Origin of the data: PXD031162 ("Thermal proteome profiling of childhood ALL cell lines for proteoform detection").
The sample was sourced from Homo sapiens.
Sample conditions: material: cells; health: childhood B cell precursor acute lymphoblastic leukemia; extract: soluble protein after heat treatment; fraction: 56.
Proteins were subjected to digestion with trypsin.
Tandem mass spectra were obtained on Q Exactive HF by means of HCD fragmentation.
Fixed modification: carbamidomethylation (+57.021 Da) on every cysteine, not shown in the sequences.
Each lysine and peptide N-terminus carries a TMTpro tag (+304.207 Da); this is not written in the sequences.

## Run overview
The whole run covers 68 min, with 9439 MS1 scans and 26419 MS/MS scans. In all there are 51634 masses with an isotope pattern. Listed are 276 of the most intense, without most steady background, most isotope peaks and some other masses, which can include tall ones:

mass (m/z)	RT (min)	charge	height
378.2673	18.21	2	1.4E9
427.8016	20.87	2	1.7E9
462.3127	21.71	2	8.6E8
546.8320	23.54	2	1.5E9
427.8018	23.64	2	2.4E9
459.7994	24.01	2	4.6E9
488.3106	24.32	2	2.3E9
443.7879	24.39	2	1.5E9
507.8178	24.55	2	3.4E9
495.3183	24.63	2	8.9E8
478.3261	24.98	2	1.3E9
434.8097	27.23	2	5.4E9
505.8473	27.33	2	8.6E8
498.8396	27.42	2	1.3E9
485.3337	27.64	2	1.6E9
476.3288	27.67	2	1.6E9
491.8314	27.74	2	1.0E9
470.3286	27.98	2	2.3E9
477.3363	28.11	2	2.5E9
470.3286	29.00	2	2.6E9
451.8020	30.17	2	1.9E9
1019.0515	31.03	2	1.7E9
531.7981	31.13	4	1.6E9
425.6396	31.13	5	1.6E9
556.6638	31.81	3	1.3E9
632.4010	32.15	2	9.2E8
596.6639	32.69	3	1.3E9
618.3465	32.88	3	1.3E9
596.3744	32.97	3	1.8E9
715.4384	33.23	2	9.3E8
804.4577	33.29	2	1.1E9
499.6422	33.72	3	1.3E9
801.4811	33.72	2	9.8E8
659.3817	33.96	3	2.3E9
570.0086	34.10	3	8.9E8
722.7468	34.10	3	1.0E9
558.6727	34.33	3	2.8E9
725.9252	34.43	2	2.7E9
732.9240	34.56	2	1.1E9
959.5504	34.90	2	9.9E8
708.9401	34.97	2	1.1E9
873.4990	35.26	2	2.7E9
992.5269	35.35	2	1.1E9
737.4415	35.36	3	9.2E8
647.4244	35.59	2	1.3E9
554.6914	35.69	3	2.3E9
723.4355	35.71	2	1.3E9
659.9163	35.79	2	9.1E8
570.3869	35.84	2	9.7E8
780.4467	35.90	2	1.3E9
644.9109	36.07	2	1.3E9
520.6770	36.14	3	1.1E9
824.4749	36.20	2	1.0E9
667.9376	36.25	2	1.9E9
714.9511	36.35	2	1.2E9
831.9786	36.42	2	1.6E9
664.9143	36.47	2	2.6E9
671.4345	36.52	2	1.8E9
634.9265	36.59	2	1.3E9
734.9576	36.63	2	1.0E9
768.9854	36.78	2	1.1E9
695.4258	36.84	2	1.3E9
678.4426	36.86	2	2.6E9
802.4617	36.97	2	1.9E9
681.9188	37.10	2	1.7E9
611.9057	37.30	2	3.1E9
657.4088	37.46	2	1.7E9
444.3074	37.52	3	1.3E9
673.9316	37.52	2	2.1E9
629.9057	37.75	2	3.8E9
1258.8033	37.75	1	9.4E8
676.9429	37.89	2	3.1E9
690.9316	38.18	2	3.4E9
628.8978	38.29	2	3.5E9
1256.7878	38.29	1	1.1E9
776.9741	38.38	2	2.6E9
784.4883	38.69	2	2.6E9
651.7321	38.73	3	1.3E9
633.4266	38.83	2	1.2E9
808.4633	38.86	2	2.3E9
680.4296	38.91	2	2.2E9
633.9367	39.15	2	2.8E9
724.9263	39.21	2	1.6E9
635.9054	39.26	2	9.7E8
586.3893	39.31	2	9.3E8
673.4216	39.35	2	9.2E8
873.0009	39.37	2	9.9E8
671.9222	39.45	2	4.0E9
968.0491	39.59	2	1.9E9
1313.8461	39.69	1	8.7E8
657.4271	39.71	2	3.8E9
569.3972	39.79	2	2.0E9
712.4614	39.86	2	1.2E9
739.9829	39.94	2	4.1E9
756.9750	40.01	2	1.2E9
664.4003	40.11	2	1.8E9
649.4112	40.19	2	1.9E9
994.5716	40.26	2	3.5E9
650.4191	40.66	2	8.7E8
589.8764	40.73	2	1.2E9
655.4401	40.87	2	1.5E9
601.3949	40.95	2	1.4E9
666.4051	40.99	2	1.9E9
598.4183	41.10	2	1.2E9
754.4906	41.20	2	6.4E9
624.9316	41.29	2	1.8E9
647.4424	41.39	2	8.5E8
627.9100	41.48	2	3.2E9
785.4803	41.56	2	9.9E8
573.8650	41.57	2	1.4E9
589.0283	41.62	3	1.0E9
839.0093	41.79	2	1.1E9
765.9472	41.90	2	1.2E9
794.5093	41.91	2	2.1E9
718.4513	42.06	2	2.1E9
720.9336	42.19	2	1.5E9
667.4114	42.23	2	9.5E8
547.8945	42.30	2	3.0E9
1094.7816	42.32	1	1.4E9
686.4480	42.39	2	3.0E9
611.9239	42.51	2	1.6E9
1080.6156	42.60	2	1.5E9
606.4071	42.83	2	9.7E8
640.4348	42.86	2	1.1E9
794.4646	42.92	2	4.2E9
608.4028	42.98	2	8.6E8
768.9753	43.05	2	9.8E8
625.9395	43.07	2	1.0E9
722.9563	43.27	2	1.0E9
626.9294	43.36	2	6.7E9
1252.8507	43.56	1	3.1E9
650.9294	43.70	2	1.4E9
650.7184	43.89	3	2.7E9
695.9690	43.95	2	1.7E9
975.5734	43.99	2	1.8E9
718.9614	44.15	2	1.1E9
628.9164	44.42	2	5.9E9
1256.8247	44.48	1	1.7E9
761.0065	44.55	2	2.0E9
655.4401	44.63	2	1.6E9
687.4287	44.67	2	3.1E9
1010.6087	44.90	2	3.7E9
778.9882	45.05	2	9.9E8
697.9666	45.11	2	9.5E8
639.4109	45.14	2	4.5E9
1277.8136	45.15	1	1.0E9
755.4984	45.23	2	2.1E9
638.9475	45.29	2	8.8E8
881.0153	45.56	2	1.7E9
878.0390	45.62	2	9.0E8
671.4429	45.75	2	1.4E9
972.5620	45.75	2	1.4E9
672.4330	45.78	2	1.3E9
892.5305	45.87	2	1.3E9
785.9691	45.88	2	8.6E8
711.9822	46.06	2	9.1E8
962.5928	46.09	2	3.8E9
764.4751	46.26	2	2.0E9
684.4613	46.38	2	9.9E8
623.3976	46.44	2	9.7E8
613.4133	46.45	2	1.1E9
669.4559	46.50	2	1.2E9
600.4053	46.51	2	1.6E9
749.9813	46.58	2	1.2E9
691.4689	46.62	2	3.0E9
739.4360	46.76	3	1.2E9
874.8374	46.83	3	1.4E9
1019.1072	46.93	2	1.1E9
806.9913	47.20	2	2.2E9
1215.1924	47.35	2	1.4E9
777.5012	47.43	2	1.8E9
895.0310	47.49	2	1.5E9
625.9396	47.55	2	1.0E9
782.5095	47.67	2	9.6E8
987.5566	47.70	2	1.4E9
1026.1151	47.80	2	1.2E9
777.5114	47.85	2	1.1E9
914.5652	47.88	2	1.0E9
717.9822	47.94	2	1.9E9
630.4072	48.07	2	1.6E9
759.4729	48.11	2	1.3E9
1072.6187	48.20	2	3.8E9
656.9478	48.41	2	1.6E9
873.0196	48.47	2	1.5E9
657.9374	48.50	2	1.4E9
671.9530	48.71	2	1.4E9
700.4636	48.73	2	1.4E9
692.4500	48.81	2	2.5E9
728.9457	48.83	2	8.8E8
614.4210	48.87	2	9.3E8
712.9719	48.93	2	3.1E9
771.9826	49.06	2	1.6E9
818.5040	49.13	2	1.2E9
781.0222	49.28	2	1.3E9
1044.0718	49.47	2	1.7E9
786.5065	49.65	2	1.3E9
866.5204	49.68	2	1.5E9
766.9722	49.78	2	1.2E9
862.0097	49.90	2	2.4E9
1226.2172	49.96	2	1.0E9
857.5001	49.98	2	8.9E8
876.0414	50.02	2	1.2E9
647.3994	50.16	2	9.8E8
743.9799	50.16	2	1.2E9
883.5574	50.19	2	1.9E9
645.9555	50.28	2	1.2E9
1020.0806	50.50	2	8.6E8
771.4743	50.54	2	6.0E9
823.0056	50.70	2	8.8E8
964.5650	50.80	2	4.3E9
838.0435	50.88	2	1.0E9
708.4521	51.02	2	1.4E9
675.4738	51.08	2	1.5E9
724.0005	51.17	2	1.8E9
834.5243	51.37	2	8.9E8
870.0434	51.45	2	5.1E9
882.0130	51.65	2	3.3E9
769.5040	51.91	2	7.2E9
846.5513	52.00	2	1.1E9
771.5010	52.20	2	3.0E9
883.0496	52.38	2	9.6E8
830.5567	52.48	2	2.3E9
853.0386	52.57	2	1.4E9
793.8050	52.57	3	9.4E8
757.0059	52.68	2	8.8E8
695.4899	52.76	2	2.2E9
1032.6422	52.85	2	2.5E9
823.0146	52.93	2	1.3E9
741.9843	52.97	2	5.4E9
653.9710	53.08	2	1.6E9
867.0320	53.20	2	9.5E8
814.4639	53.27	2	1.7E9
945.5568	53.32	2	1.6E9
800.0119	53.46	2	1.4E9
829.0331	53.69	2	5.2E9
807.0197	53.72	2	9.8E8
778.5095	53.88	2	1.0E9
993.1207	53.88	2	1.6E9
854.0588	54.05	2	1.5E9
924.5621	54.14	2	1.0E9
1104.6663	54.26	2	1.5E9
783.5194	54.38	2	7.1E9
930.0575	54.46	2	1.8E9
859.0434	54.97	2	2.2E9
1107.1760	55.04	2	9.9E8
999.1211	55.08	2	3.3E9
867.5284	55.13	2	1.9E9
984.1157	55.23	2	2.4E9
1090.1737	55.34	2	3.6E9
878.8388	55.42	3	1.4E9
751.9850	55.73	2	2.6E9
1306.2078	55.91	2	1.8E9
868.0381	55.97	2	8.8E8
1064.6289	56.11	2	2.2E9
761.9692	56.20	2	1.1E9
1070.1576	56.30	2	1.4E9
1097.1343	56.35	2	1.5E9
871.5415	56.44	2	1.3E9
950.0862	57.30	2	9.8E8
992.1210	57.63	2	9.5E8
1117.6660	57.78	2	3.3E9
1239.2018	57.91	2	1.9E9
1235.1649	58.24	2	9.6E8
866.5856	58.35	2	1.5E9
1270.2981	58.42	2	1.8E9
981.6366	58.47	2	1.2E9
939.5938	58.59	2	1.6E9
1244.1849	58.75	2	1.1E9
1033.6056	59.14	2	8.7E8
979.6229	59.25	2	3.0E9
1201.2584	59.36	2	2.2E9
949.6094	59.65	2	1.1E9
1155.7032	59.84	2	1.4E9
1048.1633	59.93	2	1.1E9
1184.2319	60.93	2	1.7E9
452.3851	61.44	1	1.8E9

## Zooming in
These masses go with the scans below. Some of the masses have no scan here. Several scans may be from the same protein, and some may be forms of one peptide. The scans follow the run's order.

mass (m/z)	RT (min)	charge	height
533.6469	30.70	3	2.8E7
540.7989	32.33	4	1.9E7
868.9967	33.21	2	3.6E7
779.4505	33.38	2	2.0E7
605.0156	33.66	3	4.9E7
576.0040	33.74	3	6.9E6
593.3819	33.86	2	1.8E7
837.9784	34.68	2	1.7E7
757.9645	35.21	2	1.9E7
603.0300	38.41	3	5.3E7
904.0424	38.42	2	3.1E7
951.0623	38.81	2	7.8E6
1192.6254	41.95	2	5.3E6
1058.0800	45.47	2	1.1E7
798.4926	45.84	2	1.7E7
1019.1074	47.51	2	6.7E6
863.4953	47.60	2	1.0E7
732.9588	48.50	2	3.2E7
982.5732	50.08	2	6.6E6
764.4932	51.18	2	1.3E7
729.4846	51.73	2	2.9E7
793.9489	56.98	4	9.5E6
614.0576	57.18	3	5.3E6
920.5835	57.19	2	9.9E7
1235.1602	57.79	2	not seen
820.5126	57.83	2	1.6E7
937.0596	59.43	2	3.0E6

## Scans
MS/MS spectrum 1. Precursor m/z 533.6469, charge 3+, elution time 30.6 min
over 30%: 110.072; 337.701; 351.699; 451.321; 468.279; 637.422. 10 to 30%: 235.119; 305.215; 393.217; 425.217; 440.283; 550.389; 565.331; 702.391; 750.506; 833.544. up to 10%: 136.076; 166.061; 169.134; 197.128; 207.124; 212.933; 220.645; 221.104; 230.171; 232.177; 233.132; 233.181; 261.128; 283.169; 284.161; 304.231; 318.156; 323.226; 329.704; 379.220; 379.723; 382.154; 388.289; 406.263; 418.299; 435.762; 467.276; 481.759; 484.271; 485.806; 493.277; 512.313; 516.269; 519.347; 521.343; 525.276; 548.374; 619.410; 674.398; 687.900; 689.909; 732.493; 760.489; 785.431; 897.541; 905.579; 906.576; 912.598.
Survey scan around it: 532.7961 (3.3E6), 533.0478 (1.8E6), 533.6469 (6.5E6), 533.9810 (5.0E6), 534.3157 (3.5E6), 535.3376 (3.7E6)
Annotated peaks: 110.07 is immonium H, 136.08 is immonium Y, 207.12 is internal PH-CO, 233.13 is internal M[+15.9949]L-CO, 235.12 is internal PH, 261.13 is internal M[+15.9949]L, 305.22 is cleaved tag, 351.70 is b3++, 382.15 is internal PHM[+15.9949], 425.22 is b4++, 440.28 is a1+, 451.32 is y1+, 468.28 is b1+, 481.76 is b5++, 512.31 is prec-CH4SO+++, 516.27 is b6-H2O++, 525.28 is b6++, 550.39 is y2+, 565.33 is b2+, 619.41 is y3-H2O+, 637.42 is y3+, 674.40 is a3+, 702.39 is b3+, 732.49 is y4-H2O+, 750.51 is y4+, 785.43 is b4-CH4SO+, 833.54 is y5-CH4SO+, 897.54 is y5+
Assignment: YPHM[+15.9949]LSVK 0.99
From: U6 snRNA-associated Sm-like protein LSm2 (LSM2, Q9Y333)

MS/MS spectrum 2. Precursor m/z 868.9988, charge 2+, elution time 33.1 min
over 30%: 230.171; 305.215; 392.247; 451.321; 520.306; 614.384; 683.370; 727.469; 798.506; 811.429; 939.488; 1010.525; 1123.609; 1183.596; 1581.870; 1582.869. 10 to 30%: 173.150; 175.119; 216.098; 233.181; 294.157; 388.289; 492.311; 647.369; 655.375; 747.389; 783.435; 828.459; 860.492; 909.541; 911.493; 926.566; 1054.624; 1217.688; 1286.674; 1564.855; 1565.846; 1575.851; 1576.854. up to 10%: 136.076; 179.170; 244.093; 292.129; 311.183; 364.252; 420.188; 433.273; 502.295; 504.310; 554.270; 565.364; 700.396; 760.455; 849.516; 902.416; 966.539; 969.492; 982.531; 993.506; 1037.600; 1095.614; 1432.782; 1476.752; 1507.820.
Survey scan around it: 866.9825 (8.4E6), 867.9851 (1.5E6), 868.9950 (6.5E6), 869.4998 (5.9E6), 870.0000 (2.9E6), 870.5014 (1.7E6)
Annotated peaks: 136.08 is immonium Y, 292.13 is internal QY, 305.22 is cleaved tag, 364.25 is a1+, 392.25 is b1+, 420.19 is internal QYQ, 451.32 is y1+, 492.31 is a2+, 502.30 is b2-H2O+, 520.31 is b2+, 614.38 is y2+, 655.38 is a3+, 683.37 is b3+, 727.47 is y3+, 783.44 is a4+, 798.51 is y4+, 811.43 is b4+, 909.54 is y5-NH3+, 911.49 is a5+, 926.57 is y5+, 939.49 is b5+, 982.53 is a6+, 993.51 is b6-NH3+, 1010.53 is b6+, 1037.60 is y6-NH3+, 1054.62 is y6+, 1095.61 is a7+, 1123.61 is b7+, 1217.69 is y7+, 1286.67 is b8+
Assignment: SQYQQAIYK 0.99
From: Protein arginine N-methyltransferase 5 (PRMT5, O14744)

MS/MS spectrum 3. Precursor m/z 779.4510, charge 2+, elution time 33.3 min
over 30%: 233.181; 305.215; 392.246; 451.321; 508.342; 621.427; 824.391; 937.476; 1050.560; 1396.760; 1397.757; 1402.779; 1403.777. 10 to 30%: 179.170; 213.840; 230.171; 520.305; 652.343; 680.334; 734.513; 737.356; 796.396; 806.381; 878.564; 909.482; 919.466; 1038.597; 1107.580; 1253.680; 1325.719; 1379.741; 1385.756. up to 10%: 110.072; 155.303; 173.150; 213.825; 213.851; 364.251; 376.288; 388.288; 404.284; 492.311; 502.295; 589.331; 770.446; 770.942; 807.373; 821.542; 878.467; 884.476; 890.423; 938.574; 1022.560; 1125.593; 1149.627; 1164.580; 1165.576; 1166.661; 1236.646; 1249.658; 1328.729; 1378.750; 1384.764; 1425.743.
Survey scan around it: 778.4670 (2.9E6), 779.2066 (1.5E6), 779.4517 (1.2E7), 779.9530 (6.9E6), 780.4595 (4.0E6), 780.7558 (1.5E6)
Annotated peaks: 305.22 is cleaved tag, 364.25 is a1+, 392.25 is b1+, 451.32 is y1+, 492.31 is a2+, 502.30 is b2-H2O+, 508.34 is y2+, 520.31 is b2+, 621.43 is y3+, 652.34 is a3+, 680.33 is b3+, 734.51 is y4+, 737.36 is b4+, 770.45 is prec-H2O++, 770.94 is prec-NH3++, 796.40 is a5+, 806.38 is b5-H2O+, 821.54 is y5+, 824.39 is b5+, 878.56 is y6+, 909.48 is a6+, 919.47 is b6-H2O+, 937.48 is b6+, 1022.56 is a7+, 1038.60 is y7+, 1050.56 is b7+, 1107.58 is b8+, 1149.63 is y8-NH3+, 1166.66 is y8+
Assignment: SQCGSLIGK 0.99
From: Poly(rC)-binding protein 2 (PCBP2, Q15366) (or a close relative)

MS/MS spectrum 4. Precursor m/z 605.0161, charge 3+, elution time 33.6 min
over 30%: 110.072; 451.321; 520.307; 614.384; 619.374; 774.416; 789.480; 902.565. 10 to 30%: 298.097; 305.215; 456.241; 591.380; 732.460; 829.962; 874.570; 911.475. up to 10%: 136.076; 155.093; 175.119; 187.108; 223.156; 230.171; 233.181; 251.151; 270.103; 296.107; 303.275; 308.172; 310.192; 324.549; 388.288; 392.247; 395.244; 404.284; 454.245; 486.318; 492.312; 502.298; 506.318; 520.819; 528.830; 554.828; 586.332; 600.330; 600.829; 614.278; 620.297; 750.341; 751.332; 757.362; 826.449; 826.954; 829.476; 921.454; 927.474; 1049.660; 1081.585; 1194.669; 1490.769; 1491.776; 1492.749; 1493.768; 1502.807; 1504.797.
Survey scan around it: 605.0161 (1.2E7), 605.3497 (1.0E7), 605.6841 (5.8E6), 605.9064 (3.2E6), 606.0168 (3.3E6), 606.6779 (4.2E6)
Annotated peaks: 110.07 is immonium H, 136.08 is immonium Y, 223.16 is internal LH-CO, 251.15 is internal LH, 270.10 is internal HC-CO, 298.10 is internal HC, 305.22 is cleaved tag, 308.17 is internal GLH, 392.25 is b1+, 451.32 is y1+, 456.24 is y4++, 492.31 is a2+, 502.30 is b2-H2O+, 520.31 is b2+, 591.38 is a3+, 600.33 is b8++, 600.83 is b8++ isotope, 614.38 is y2+, 619.37 is b3+, 732.46 is b4+, 774.42 is y3+, 789.48 is b5+, 874.57 is a6+, 902.57 is b6+, 911.48 is y4+, 1081.59 is y6+, 1194.67 is y7+
Assignment: SQVLGLHCYK 0.99
From: E3 ubiquitin/ISG15 ligase TRIM25 (TRIM25, Q14258)

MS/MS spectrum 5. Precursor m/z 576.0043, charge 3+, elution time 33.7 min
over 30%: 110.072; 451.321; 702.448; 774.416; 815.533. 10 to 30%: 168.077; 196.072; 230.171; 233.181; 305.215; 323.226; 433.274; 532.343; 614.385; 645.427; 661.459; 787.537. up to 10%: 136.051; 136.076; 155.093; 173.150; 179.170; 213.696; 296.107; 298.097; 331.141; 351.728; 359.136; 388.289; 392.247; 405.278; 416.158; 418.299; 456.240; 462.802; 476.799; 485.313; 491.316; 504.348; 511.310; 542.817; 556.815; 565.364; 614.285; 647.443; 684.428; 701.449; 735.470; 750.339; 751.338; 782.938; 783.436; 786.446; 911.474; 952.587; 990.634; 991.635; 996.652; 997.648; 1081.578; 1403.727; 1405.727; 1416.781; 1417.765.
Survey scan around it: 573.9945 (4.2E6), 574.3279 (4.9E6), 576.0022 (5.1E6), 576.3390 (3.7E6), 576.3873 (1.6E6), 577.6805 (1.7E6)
Compared with scan 4, the neutral mass is about 87.04 Da lighter. The peaks in common include that scan's y1+, y2+, y3+, y4+, y4++ and y6+. Shifted by that mass: scan 4's b2+ to 433.27 (b1+ here), b3+ to 532.34 (b2+ here), b4+ to 645.43 (b3+ here), b5+ to 702.45 (b4+ here), b6+ to 815.53 (b5+ here).
Annotated peaks: 110.07 is immonium H, 136.08 is immonium Y, 298.10 is internal HC, 305.22 is cleaved tag, 405.28 is a1+, 433.27 is b1+, 451.32 is y1+, 456.24 is y4++, 476.80 is b6++, 504.35 is a2+, 532.34 is b2+, 556.82 is b7++, 614.39 is y2+, 645.43 is b3+, 702.45 is b4+, 774.42 is y3+, 787.54 is a5+, 815.53 is b5+, 911.47 is y4+, 952.59 is b6+, 1081.58 is y6+
Assignment: QVLGLHCYK 0.99
From: E3 ubiquitin/ISG15 ligase TRIM25 (TRIM25, Q14258)

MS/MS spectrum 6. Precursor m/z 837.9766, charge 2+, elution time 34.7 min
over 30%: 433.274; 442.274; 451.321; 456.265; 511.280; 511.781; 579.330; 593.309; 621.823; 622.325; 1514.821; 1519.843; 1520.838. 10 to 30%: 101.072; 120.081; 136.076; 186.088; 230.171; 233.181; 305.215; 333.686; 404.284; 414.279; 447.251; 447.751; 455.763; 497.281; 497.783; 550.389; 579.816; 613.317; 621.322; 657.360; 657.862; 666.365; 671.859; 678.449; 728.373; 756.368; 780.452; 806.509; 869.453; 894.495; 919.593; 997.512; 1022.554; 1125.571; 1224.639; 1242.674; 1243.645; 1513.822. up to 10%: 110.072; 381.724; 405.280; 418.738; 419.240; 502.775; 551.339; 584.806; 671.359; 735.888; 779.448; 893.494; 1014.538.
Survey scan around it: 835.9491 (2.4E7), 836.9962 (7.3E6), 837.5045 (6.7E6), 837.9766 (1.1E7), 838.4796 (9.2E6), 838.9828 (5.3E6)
Annotated peaks: 101.07 is immonium Q, 136.08 is immonium Y, 305.22 is cleaved tag, 405.28 is a1+, 433.27 is b1+, 451.32 is y1+, 550.39 is y2+, 593.31 is b2+, 678.45 is y3+, 728.37 is a3+, 756.37 is b3+, 806.51 is y4+, 869.45 is b4+, 919.59 is y5+, 997.51 is b5+, 1125.57 is b6+, 1224.64 is b7+
Assignment: QCYLQQVK 0.99
From: E3 ubiquitin-protein ligase RNF213 (RNF213, Q63HN8)

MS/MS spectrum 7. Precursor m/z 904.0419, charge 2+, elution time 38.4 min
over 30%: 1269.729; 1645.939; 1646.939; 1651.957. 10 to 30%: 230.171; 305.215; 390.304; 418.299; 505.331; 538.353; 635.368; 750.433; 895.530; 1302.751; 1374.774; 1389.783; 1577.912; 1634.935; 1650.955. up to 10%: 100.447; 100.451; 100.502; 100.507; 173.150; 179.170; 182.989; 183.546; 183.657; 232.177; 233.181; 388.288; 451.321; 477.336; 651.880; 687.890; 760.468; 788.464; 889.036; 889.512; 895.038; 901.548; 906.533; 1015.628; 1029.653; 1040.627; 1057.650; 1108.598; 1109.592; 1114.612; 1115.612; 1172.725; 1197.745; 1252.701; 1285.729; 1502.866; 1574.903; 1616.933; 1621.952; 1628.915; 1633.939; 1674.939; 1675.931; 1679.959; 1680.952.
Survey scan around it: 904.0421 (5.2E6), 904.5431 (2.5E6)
Annotated peaks: 305.22 is cleaved tag, 390.30 is a1+, 418.30 is b1+, 451.32 is y1+, 477.34 is a2+, 505.33 is b2+, 538.35 is y2+, 635.37 is b8++, 651.88 is y8++, 750.43 is y4+, 760.47 is a4+, 788.46 is b4+, 889.51 is y5-NH3+, 895.04 is prec-H2O++, 895.53 is prec-NH3++, 901.55 is b5+, 906.53 is y5+, 1029.65 is a6+, 1040.63 is b6-NH3+, 1057.65 is b6+, 1252.70 is b8-NH3+, 1269.73 is b8+, 1285.73 is y8-NH3+, 1302.75 is y8+, 1389.78 is y9+
Assignment: LSPWIRPDSK 0.99
From: Protein arginine N-methyltransferase 5 (PRMT5, O14744)

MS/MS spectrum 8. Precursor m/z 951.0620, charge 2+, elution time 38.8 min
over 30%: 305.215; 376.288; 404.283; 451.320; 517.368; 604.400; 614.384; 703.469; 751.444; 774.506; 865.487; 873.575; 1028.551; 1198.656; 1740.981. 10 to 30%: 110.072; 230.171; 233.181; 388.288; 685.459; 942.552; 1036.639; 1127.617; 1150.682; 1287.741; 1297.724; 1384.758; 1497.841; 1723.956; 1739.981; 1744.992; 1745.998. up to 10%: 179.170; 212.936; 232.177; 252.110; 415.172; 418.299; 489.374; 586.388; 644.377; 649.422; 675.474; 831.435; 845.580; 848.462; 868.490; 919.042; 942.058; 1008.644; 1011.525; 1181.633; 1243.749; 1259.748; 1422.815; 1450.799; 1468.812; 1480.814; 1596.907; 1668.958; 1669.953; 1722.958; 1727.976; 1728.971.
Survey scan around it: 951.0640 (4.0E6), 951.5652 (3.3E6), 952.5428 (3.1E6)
Annotated peaks: 110.07 is immonium H, 252.11 is internal NH, 305.22 is cleaved tag, 376.29 is a1+, 404.28 is b1+, 415.17 is internal YNH, 451.32 is y1+, 489.37 is a2+, 517.37 is b2+, 586.39 is b3-H2O+, 604.40 is b3+, 614.38 is y2+, 644.38 is b9++, 675.47 is a4+, 685.46 is b4-H2O+, 703.47 is b4+, 751.44 is y3+, 774.51 is b5+, 845.58 is a6+, 848.46 is y4-NH3+, 865.49 is y4+, 873.58 is b6+, 942.06 is prec-H2O++, 942.55 is prec-NH3++, 1008.64 is a7+, 1011.53 is y5-NH3+, 1028.55 is y5+, 1036.64 is b7+, 1127.62 is y6+, 1150.68 is b8+, 1181.63 is y7-NH3+, 1198.66 is y7+, 1259.75 is a9+, 1287.74 is b9+, 1297.72 is y8+, 1384.76 is y9+, 1422.82 is a10+, 1450.80 is b10+, 1480.81 is y10-NH3+, 1497.84 is y10+
Assignment: VLSVAVYNHYK 0.99
From: ATP-dependent clpX-like chaperone, mitochondrial (CLPX, O76031)

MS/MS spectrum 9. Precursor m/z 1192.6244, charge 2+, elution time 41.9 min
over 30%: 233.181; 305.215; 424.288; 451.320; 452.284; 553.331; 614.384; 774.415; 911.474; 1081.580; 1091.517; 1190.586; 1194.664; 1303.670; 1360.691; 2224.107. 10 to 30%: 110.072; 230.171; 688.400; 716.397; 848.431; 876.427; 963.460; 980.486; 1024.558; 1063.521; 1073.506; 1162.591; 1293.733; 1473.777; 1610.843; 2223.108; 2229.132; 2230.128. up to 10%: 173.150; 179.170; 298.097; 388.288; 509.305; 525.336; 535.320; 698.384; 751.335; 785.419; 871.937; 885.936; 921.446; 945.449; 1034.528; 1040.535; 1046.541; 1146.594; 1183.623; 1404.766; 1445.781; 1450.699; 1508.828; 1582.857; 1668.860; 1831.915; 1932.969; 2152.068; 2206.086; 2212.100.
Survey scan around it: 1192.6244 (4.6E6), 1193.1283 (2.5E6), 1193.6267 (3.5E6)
Compared with scan 4, this peptide measures about 571.21 Da heavier. Recurring here: scan 4's y1+, y2+, y3+, y4+, y6+ and y7+. Shifted by that mass: that scan's b1+ to 963.46 (b5+ here), b2+ to 1091.52 (b6+ here), b3+ to 1190.59 (b7+ here), b4+ to 1303.67 (b8+ here), b5+ to 1360.69 (b9+ here).
Annotated peaks: 110.07 is immonium H, 298.10 is internal HC, 305.22 is cleaved tag, 424.29 is a1+, 451.32 is y1+, 452.28 is b1+, 525.34 is a2+, 535.32 is b2-H2O+, 553.33 is b2+, 614.38 is y2+, 688.40 is a3+, 698.38 is b3-H2O+, 716.40 is b3+, 774.42 is y3+, 848.43 is a4+, 876.43 is b4+, 885.94 is b12++, 911.47 is y4+, 945.45 is b5-H2O+, 963.46 is b5+, 1024.56 is y5+, 1063.52 is a6+, 1073.51 is b6-H2O+, 1081.58 is y6+, 1091.52 is b6+, 1162.59 is a7+, 1183.62 is prec-H2O++, 1190.59 is b7+, 1194.66 is y7+, 1293.73 is y8+, 1303.67 is b8+, 1360.69 is b9+, 1404.77 is y9-NH3+, 1445.78 is a10+, 1473.78 is b10+, 1508.83 is y10+, 1610.84 is b11+, 1668.86 is y11+, 1831.92 is y12+, 1932.97 is y13+
Assignment: FTYCSQVLGLHCYK 0.99
From: E3 ubiquitin/ISG15 ligase TRIM25 (TRIM25, Q14258)

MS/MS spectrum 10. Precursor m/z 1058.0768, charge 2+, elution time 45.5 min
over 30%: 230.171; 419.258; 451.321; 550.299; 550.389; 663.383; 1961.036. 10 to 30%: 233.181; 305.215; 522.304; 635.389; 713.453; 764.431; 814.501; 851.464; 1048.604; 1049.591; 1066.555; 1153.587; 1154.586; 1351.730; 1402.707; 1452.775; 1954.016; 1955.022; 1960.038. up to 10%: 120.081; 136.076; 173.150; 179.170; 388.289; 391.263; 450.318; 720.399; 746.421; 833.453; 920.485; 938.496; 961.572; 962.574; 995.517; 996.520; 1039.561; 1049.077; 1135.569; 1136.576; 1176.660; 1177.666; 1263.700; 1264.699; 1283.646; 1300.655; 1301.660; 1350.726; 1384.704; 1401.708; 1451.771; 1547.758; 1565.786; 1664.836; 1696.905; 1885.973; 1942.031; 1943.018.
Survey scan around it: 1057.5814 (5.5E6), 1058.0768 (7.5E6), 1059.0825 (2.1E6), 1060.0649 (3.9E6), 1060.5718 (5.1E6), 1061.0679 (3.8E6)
Annotated peaks: 120.08 is immonium F, 136.08 is immonium Y, 305.22 is cleaved tag, 391.26 is a1+, 419.26 is b1+, 451.32 is y1+, 522.30 is a2+, 550.30 is b2+, 550.39 is y2+, 635.39 is a3+, 663.38 is b3+, 713.45 is y3+, 746.42 is b4-H2O+, 764.43 is b4+, 814.50 is y4+, 833.45 is b5-H2O+, 851.46 is b5+, 920.49 is b6-H2O+, 938.50 is b6+, 961.57 is y5+, 962.57 is y5+ isotope, 995.52 is b7+, 996.52 is b7+ isotope, 1048.60 is y6+, 1066.56 is b8+, 1135.57 is b9-H2O+, 1136.58 is b9-H2O+ isotope, 1153.59 is b9+, 1154.59 is b9+ isotope, 1176.66 is y8+, 1177.67 is y8+ isotope, 1263.70 is y9+, 1264.70 is y9+ isotope, 1300.66 is b10+, 1301.66 is b10+ isotope, 1350.73 is y10+, 1351.73 is y10+ isotope, 1401.71 is b11+, 1402.71 is b11+ isotope, 1451.77 is y11+, 1452.78 is y11+ isotope
Assignment: NMLTSSGASFTYVK as its M+1 isotope 0.99
From: E3 ubiquitin-protein ligase RNF213 (RNF213, Q63HN8)

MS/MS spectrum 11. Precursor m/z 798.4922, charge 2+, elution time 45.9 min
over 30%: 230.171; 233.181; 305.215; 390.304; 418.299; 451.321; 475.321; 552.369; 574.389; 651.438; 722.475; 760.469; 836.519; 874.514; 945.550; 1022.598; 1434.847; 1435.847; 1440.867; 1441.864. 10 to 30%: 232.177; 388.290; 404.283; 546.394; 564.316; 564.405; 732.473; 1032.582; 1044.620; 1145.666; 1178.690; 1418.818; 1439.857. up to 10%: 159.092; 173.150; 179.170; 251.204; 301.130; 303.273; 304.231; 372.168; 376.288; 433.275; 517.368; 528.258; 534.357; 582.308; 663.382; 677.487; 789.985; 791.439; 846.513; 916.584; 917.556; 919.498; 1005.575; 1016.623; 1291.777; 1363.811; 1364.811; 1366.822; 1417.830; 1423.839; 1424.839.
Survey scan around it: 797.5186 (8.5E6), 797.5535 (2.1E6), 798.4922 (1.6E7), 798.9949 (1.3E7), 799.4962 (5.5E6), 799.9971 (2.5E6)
Annotated peaks: 159.09 is immonium W, 301.13 is internal WN, 305.22 is cleaved tag, 372.17 is internal WNA, 390.30 is a1+, 418.30 is b1+, 451.32 is y1+, 475.32 is b2+, 534.36 is y2-H2O+, 546.39 is a3+, 552.37 is y2+, 574.39 is b3+, 651.44 is y3+, 722.48 is y4+, 732.47 is a4+, 760.47 is b4+, 789.99 is prec-NH3++, 836.52 is y5+, 846.51 is a5+, 874.51 is b5+, 917.56 is a6+, 945.55 is b6+, 1005.58 is y6-NH3+, 1016.62 is a7+, 1022.60 is y6+, 1044.62 is b7+, 1145.67 is b8+, 1178.69 is y8+
Assignment: IGVWNAVTK 0.99
From: SH3KBP1-binding protein 1 (SHKBP1, Q8TBC3)

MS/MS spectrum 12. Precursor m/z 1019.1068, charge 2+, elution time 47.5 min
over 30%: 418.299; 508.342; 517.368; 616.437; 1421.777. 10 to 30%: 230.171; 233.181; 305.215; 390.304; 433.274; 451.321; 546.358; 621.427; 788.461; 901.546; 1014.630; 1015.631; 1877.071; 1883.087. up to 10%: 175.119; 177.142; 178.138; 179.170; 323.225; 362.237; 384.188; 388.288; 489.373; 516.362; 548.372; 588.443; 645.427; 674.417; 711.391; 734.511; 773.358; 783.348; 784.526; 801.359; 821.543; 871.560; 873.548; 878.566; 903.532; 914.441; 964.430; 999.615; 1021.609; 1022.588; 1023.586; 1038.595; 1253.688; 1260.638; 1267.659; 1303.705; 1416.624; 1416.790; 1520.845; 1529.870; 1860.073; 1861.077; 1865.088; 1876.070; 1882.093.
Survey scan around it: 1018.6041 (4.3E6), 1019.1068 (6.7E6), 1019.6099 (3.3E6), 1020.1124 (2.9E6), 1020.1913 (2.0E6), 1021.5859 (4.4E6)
Compared with scan 3, this peptide measures about 479.31 Da heavier. Recurring here: that scan's y1+, y2+, y3+, y4+, y5+, y6+ and y7+. Moved by the same mass: scan 3's b1+ to 871.56 (b6+ here), b2+ to 999.62 (b7+ here), b5+ to 1303.71 (b10+ here), b6+ to 1416.79 (b11+ here), b7+ to 1529.87 (b12+ here).
Annotated peaks: 305.22 is cleaved tag, 384.19 is internal PASQ, 390.30 is a1+, 418.30 is b1+, 451.32 is y1+, 489.37 is a2+, 508.34 is y2+, 517.37 is b2+, 588.44 is a3+, 616.44 is b3+, 621.43 is y3+, 711.39 is y11++, 734.51 is y4+, 784.53 is b5+, 821.54 is y5+, 871.56 is b6+, 878.57 is y6+, 999.62 is b7+, 1038.60 is y7+, 1253.69 is y9+, 1303.71 is b10+, 1416.79 is b11+, 1421.78 is y11+, 1520.85 is y12+, 1529.87 is b12+
Assignment: LVVPASQCGSLIGK 0.99
From: Poly(rC)-binding protein 2 (PCBP2, Q15366) (or a close relative)

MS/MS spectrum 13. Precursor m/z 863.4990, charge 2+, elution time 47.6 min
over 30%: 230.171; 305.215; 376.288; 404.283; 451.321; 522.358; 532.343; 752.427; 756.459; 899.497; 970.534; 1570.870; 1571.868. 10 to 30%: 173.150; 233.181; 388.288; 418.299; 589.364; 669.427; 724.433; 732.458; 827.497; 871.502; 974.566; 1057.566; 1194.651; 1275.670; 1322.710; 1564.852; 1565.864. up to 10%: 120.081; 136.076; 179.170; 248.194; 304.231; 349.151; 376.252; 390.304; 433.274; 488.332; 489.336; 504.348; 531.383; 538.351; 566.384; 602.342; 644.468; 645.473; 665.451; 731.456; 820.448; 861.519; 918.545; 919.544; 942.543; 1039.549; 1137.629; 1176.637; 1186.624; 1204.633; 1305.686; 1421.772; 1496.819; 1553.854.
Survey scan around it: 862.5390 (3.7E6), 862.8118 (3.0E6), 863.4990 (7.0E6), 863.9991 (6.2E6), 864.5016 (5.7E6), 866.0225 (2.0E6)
Annotated peaks: 120.08 is immonium F, 136.08 is immonium Y, 305.22 is cleaved tag, 349.15 is internal QGY, 376.29 is a1+, 404.28 is b1+, 451.32 is y1+, 504.35 is a2+, 522.36 is y2+, 532.34 is b2+, 589.36 is b3+, 669.43 is y3+, 724.43 is a4+, 752.43 is b4+, 756.46 is y4+, 827.50 is y5+, 871.50 is a5+, 899.50 is b5+, 942.54 is a6+, 970.53 is b6+, 974.57 is y6+, 1039.55 is b7-H2O+, 1057.57 is b7+, 1137.63 is y7+, 1176.64 is y8-H2O+, 1186.62 is b8-H2O+, 1194.65 is y8+, 1204.63 is b8+, 1275.67 is b9+, 1305.69 is y9-NH3+, 1322.71 is y9+
Assignment: VQGYFASFAK 0.99
From: E3 ubiquitin-protein ligase RNF213 (RNF213, Q63HN8)

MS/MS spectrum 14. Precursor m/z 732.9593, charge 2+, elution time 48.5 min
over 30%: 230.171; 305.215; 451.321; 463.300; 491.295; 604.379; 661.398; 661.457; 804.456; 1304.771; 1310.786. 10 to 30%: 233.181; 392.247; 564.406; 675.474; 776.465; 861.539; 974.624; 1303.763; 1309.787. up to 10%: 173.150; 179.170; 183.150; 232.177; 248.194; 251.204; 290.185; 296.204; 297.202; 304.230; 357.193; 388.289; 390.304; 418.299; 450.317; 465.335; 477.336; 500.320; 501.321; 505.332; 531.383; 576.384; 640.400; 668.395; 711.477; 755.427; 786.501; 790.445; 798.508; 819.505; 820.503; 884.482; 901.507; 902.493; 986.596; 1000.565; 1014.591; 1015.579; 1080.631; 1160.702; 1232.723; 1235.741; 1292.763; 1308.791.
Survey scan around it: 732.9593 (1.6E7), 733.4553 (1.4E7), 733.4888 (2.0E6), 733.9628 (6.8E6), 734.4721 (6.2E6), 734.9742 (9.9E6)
Annotated peaks: 305.22 is cleaved tag, 451.32 is y1+, 463.30 is a1+, 491.30 is b1+, 564.41 is y2+, 576.38 is a2+, 604.38 is b2+, 661.40 is b3+, 661.46 is y3+, 776.47 is a4+, 786.50 is y4-H2O+, 804.46 is b4+, 861.54 is y5+, 901.51 is b5+, 974.62 is y6+, 986.60 is a6+, 1014.59 is b6+
Assignment: WLGE[+14.0157]PIK 0.90
From: Protein arginine N-methyltransferase 5 (PRMT5, O14744)

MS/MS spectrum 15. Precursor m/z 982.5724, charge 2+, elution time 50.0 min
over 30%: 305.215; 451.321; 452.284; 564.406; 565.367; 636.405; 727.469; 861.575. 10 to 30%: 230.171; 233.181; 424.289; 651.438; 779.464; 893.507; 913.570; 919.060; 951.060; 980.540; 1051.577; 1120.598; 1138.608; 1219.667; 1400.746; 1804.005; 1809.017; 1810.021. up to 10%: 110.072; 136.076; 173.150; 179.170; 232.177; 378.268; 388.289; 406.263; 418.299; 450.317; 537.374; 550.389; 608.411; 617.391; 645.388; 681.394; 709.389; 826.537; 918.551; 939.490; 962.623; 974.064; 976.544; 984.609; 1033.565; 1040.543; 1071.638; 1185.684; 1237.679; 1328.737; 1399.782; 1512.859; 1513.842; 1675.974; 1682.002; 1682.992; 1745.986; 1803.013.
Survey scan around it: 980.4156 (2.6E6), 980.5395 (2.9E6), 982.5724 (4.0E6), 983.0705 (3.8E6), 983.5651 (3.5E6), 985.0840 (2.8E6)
Annotated peaks: 136.08 is immonium Y, 305.22 is cleaved tag, 424.29 is a1+, 451.32 is y1+, 452.28 is b1+, 537.37 is a2+, 564.41 is y2+, 565.37 is b2+, 608.41 is a3+, 636.41 is b3+, 727.47 is y3+, 779.46 is b4+, 826.54 is y4+, 893.51 is b5+, 913.57 is y5+, 974.06 is prec-NH3++, 980.54 is b6+, 984.61 is y6+, 1033.57 is b7-H2O+, 1051.58 is b7+, 1071.64 is y7+, 1120.60 is b8-H2O+, 1138.61 is b8+, 1185.68 is y8+, 1219.67 is b9-H2O+, 1237.68 is b9+, 1328.74 is y9+, 1399.78 is y10+, 1400.75 is b10+, 1512.86 is y11+
Assignment: FLAE[+14.0157]NSASVYIK 0.90
From: Cullin-3 (CUL3, Q13618)

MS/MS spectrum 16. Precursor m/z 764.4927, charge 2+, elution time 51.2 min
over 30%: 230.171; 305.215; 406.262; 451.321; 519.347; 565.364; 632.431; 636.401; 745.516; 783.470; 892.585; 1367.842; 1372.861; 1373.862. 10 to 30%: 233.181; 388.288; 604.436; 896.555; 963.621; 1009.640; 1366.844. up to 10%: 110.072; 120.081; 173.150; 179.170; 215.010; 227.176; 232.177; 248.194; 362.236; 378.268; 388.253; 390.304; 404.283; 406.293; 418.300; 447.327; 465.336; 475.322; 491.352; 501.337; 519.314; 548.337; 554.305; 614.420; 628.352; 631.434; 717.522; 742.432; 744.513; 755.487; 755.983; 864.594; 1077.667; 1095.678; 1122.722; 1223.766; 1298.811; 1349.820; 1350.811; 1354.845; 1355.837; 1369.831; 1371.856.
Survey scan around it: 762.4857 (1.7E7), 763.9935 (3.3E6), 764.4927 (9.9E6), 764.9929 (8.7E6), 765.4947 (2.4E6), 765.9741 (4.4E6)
Annotated peaks: 120.08 is immonium F, 227.18 is internal LL, 305.22 is cleaved tag, 378.27 is a1+, 406.26 is b1+, 451.32 is y1+, 491.35 is a2+, 501.34 is b2-H2O+, 519.35 is b2+, 548.34 is y2-NH3+, 565.36 is y2+, 604.44 is a3+, 614.42 is b3-H2O+, 632.43 is b3+, 636.40 is y3+, 717.52 is a4+, 745.52 is b4+, 755.49 is prec-H2O++, 755.98 is prec-NH3++, 783.47 is y4+, 864.59 is a5+, 892.59 is b5+, 896.56 is y5+, 963.62 is b6+, 1009.64 is y6+, 1077.67 is b7+, 1122.72 is y7+
Assignment: TLLIFANK 0.99
From: ADP-ribosylation factor-like protein 2 (ARL2, P36404)

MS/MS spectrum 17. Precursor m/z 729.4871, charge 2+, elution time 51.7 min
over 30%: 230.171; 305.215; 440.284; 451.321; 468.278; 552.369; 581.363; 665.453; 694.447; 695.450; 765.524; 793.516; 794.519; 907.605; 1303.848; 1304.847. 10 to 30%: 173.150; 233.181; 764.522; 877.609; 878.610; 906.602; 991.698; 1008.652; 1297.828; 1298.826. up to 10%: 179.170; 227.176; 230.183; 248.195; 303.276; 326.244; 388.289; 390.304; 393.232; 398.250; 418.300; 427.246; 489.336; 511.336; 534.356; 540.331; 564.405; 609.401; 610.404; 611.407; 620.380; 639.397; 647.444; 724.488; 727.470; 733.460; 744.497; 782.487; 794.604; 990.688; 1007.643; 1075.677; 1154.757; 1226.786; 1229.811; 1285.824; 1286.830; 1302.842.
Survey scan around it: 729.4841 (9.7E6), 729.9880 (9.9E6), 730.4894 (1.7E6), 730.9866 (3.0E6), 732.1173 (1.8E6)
Annotated peaks: 227.18 is internal LL, 305.22 is cleaved tag, 326.24 is internal LLV, 440.28 is a1+, 451.32 is y1+, 468.28 is b1+, 534.36 is y2-H2O+, 552.37 is y2+, 581.36 is b2+, 647.44 is y3-H2O+, 665.45 is y3+, 694.45 is b3+, 764.52 is y4+, 765.52 is a4+, 793.52 is b4+, 877.61 is y5+, 878.61 is a5+, 906.60 is b5+, 990.69 is y6+, 1007.64 is b6+
Assignment: YLLVLTK 0.95
From: E3 ubiquitin-protein ligase RNF213 (RNF213, Q63HN8) (or a close relative)

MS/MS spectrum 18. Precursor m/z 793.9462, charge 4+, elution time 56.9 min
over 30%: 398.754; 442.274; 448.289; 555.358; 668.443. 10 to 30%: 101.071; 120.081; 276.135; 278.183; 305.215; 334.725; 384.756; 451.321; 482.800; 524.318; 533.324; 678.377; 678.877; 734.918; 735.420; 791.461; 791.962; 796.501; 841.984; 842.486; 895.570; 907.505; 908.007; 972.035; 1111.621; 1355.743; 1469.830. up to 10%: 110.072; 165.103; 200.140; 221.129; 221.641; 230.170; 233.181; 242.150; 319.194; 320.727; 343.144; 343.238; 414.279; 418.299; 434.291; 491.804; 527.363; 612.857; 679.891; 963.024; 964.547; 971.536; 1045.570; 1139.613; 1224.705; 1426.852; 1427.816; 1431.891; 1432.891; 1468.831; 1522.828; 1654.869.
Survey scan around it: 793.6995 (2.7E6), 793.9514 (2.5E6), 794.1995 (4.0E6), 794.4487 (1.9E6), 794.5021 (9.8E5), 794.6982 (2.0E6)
Annotated peaks: 101.07 is immonium Q, 110.07 is immonium H, 120.08 is immonium F, 221.64 is b1++, 242.15 is internal LQ, 276.14 is internal FQ, 278.18 is b2++, 305.22 is cleaved tag, 334.73 is b3++, 398.75 is b4++, 414.28 is a1+, 434.29 is y1-NH3+, 442.27 is b1+, 448.29 is b5++, 451.32 is y1+, 482.80 is b6-H2O++, 491.80 is b6++, 527.36 is a2+, 533.32 is b7-H2O++, 555.36 is b2+, 612.86 is y7++, 668.44 is b3+, 678.38 is y8++, 678.88 is y8++ isotope, 679.89 is b9++, 734.92 is y9++, 735.42 is y9++ isotope, 791.46 is y10++, 791.96 is y10++ isotope, 796.50 is b4+, 841.98 is y11++, 842.49 is y11++ isotope, 895.57 is b5+, 907.51 is y12++, 908.01 is y12++ isotope, 963.02 is y13-NH3++, 964.55 is y5+, 971.54 is y13++, 972.04 is y13++ isotope, 1111.62 is y6+, 1224.71 is y7+, 1355.74 is y8+, 1468.83 is y9+, 1469.83 is y9+ isotope
Assignment: HILQVSTFQMTILMLFNNREK as its M+1 isotope 0.80; else HILQVSTFQ[+0.9840]MTILMLFNNREK 0.05
From: Cullin-3 (CUL3, Q13618)

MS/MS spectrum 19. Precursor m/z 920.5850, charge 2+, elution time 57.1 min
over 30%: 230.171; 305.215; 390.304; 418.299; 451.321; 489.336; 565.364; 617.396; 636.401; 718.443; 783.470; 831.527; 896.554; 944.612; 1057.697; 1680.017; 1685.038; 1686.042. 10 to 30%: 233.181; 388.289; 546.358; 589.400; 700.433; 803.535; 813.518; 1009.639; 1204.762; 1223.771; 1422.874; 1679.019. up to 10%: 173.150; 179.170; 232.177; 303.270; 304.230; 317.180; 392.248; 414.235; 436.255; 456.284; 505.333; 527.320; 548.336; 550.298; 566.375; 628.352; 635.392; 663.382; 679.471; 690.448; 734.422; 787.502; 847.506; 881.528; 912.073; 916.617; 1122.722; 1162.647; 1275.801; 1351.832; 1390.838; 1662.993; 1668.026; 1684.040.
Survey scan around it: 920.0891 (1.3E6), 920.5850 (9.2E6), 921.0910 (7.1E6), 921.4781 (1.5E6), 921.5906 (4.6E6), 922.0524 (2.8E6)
Compared with scan 16, this peptide measures about 312.18 Da heavier. Shared peaks include scan 16's y1+, y2+, y3+, y4+, y5+, y6+ and y7+. Shifted by that mass: scan 16's b1+ to 718.44 (b5+ here), b2+ to 831.53 (b6+ here), b3+ to 944.61 (b7+ here), b4+ to 1057.70 (b8+ here), b5+ to 1204.76 (b9+ here).
Annotated peaks: 305.22 is cleaved tag, 390.30 is a1+, 418.30 is b1+, 451.32 is y1+, 489.34 is b2+, 546.36 is b3+, 548.34 is y2-NH3+, 565.36 is y2+, 589.40 is a4+, 617.40 is b4+, 636.40 is y3+, 690.45 is a5+, 700.43 is b5-H2O+, 718.44 is b5+, 783.47 is y4+, 803.54 is a6+, 813.52 is b6-H2O+, 831.53 is b6+, 896.55 is y5+, 912.07 is prec-NH3++, 916.62 is a7+, 944.61 is b7+, 1009.64 is y6+, 1057.70 is b8+, 1122.72 is y7+, 1204.76 is b9+, 1223.77 is y8+, 1275.80 is b10+, 1351.83 is y10+, 1422.87 is y11+
Assignment: LAGATLLIFANK 0.99
From: ADP-ribosylation factor-like protein 2 (ARL2, P36404)

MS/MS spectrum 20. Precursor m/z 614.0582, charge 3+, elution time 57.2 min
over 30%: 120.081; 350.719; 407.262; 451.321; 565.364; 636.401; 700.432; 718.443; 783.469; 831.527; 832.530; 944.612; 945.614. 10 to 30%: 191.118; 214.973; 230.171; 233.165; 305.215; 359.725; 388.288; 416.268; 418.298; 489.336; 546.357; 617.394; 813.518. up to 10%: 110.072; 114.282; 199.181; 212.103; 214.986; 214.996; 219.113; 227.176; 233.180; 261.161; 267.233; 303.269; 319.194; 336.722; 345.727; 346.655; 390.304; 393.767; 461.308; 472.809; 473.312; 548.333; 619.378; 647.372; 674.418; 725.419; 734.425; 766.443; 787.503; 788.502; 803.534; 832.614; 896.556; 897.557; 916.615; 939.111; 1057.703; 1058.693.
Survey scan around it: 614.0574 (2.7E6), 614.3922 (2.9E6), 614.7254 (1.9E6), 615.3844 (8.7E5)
Same neutral mass as scan 19, in a different charge state and at about the same time. Shared peaks include that scan's b6+, b7+, b8+, y1+, y2+, y3+, y4+ and y5+.
Annotated peaks: 120.08 is immonium F, 191.12 is internal FA-CO, 199.18 is internal LL-CO, 219.11 is internal FA, 227.18 is internal LL, 233.17 is internal IF-CO, 261.16 is internal IF, 305.22 is cleaved tag, 390.30 is a1+, 418.30 is b1+, 451.32 is y1+, 489.34 is b2+, 546.36 is b3+, 548.33 is y2-NH3+, 565.36 is y2+, 617.39 is b4+, 619.38 is y3-NH3+, 636.40 is y3+, 700.43 is b5-H2O+, 718.44 is b5+, 766.44 is y4-NH3+, 783.47 is y4+, 803.53 is a6+, 813.52 is b6-H2O+, 831.53 is b6+, 832.53 is b6+ isotope, 896.56 is y5+, 916.62 is a7+, 944.61 is b7+, 945.61 is b7+ isotope, 1057.70 is b8+
Assignment: LAGATLLIFANK 0.99
From: ADP-ribosylation factor-like protein 2 (ARL2, P36404)

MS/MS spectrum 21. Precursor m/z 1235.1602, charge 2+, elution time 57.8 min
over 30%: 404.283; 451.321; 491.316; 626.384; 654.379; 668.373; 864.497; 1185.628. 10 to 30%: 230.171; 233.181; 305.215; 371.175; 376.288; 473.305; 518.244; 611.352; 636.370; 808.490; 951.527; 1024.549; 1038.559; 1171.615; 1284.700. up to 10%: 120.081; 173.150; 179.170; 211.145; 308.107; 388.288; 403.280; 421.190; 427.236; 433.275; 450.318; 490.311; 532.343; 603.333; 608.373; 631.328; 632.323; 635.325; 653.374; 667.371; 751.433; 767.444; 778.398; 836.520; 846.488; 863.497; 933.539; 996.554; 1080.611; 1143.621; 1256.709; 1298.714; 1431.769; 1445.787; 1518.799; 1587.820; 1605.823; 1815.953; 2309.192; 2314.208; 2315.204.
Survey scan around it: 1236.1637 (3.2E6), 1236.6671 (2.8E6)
Annotated peaks: no assignments
Assignment: unidentified

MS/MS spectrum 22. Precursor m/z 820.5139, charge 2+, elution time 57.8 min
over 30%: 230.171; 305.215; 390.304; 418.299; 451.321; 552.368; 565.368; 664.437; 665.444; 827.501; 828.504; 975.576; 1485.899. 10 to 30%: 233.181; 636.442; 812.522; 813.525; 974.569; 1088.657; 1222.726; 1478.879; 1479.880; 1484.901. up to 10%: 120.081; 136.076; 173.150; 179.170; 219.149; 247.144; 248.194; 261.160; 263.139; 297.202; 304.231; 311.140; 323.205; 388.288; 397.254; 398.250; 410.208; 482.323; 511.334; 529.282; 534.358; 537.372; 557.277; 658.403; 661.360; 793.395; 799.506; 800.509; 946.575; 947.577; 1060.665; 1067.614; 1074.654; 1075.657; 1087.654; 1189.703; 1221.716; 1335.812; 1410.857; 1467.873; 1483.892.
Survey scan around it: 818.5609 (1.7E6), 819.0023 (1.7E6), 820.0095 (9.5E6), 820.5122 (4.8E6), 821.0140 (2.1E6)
Annotated peaks: 120.08 is immonium F, 136.08 is immonium Y, 219.15 is internal FV-CO, 247.14 is internal FV, 261.16 is internal FI, 263.14 is internal VY, 305.22 is cleaved tag, 311.14 is internal YF, 390.30 is a1+, 398.25 is y4-NH3++, 410.21 is internal FVY, 418.30 is b1+, 451.32 is y1+, 534.36 is y2-H2O+, 537.37 is a2+, 552.37 is y2+, 557.28 is internal FVYF, 565.37 is b2+, 636.44 is a3+, 664.44 is b3+, 665.44 is b3+ isotope, 799.51 is a4+, 800.51 is a4+ isotope, 812.52 is y4+, 813.53 is y4+ isotope, 827.50 is b4+, 828.50 is b4+ isotope, 946.58 is a5+, 947.58 is a5+ isotope, 974.57 is b5+, 975.58 is y5+, 1074.65 is y6+, 1075.66 is y6+ isotope, 1087.65 is b6+, 1088.66 is b6+ isotope, 1221.72 is y7+, 1222.73 is y7+ isotope
Assignment: IFVYFITK as its M+1 isotope 0.99
From: E3 ubiquitin-protein ligase RNF213 (RNF213, Q63HN8)

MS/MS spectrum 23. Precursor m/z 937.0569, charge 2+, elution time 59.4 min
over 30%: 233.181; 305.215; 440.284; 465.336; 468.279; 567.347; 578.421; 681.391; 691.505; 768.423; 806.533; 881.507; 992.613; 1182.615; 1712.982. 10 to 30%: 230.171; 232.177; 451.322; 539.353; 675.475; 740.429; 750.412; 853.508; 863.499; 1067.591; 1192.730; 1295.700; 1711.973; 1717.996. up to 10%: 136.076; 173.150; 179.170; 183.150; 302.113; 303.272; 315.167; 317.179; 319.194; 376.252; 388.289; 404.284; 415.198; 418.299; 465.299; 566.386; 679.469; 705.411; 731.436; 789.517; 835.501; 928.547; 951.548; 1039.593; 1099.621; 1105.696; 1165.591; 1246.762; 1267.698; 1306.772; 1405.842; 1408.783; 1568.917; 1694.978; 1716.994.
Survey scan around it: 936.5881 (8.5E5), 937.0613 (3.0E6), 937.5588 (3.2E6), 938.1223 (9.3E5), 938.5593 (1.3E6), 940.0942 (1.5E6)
Annotated peaks: no assignments
Assignment: unidentified

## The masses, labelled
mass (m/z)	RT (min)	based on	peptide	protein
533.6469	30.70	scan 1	YPHM[+15.9949]LSVK	LSM2
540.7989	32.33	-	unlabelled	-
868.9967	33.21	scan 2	SQYQQAIYK	PRMT5
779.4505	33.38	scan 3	SQCGSLIGK	PCBP2 (or a close relative)
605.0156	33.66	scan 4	SQVLGLHCYK	TRIM25
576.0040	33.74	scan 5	QVLGLHCYK	TRIM25
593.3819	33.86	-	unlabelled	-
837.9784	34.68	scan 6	QCYLQQVK	RNF213
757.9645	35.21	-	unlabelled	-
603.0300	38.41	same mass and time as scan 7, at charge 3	LSPWIRPDSK	PRMT5
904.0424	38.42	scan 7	LSPWIRPDSK	PRMT5
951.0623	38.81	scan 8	VLSVAVYNHYK	CLPX
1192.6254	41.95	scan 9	FTYCSQVLGLHCYK	TRIM25
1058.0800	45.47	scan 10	NMLTSSGASFTYVK as its M+1 isotope	RNF213
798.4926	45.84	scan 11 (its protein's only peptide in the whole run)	IGVWNAVTK	SHKBP1 (rests on one peptide)
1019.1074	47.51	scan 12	LVVPASQCGSLIGK	PCBP2 (or a close relative)
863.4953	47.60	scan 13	VQGYFASFAK	RNF213
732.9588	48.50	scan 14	WLGE[+14.0157]PIK	PRMT5
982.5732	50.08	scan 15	FLAE[+14.0157]NSASVYIK	CUL3
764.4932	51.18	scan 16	TLLIFANK	ARL2
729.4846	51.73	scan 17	YLLVLTK	RNF213 (or a close relative)
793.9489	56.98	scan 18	HILQVSTFQMTILMLFNNREK as its M+1 isotope (uncertain)	CUL3
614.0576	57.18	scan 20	LAGATLLIFANK	ARL2
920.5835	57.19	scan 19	LAGATLLIFANK	ARL2
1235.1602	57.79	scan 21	unlabelled	-
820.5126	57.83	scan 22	IFVYFITK as its M+1 isotope	RNF213
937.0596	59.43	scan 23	unlabelled	-

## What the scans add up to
- Scans 2, 7 and 14: 3 peptides of Protein arginine N-methyltransferase 5 (PRMT5, O14744). These scans cover residues 86-95, 221-227 and 335-343 of its 637 residues.
- Scans 3 and 12: 2 peptides of Poly(rC)-binding protein 2 (PCBP2, Q15366). These scans cover residues 102-115 of its 365 residues. Each could also come from a close relative.
- Scans 4, 5 and 9: 3 peptides of E3 ubiquitin/ISG15 ligase TRIM25 (TRIM25, Q14258). These scans cover residues 495-508 of its 630 residues.
- Scans 6, 10, 13, 17 and 22: 5 peptides of E3 ubiquitin-protein ligase RNF213 (RNF213, Q63HN8). These scans cover residues 921-934, 2928-2937, 3041-3047, 3412-3419 and 4257-4264 of its 5207 residues. 1 of the peptides could also come from a close relative.
- Scans 15 and 18: 2 peptides of Cullin-3 (CUL3, Q13618). These scans cover residues 224-235 and 590-610 of its 768 residues.
- Scans 16, 19 and 20: 2 peptides of ADP-ribosylation factor-like protein 2 (ARL2, P36404). These scans cover residues 115-126 of its 184 residues.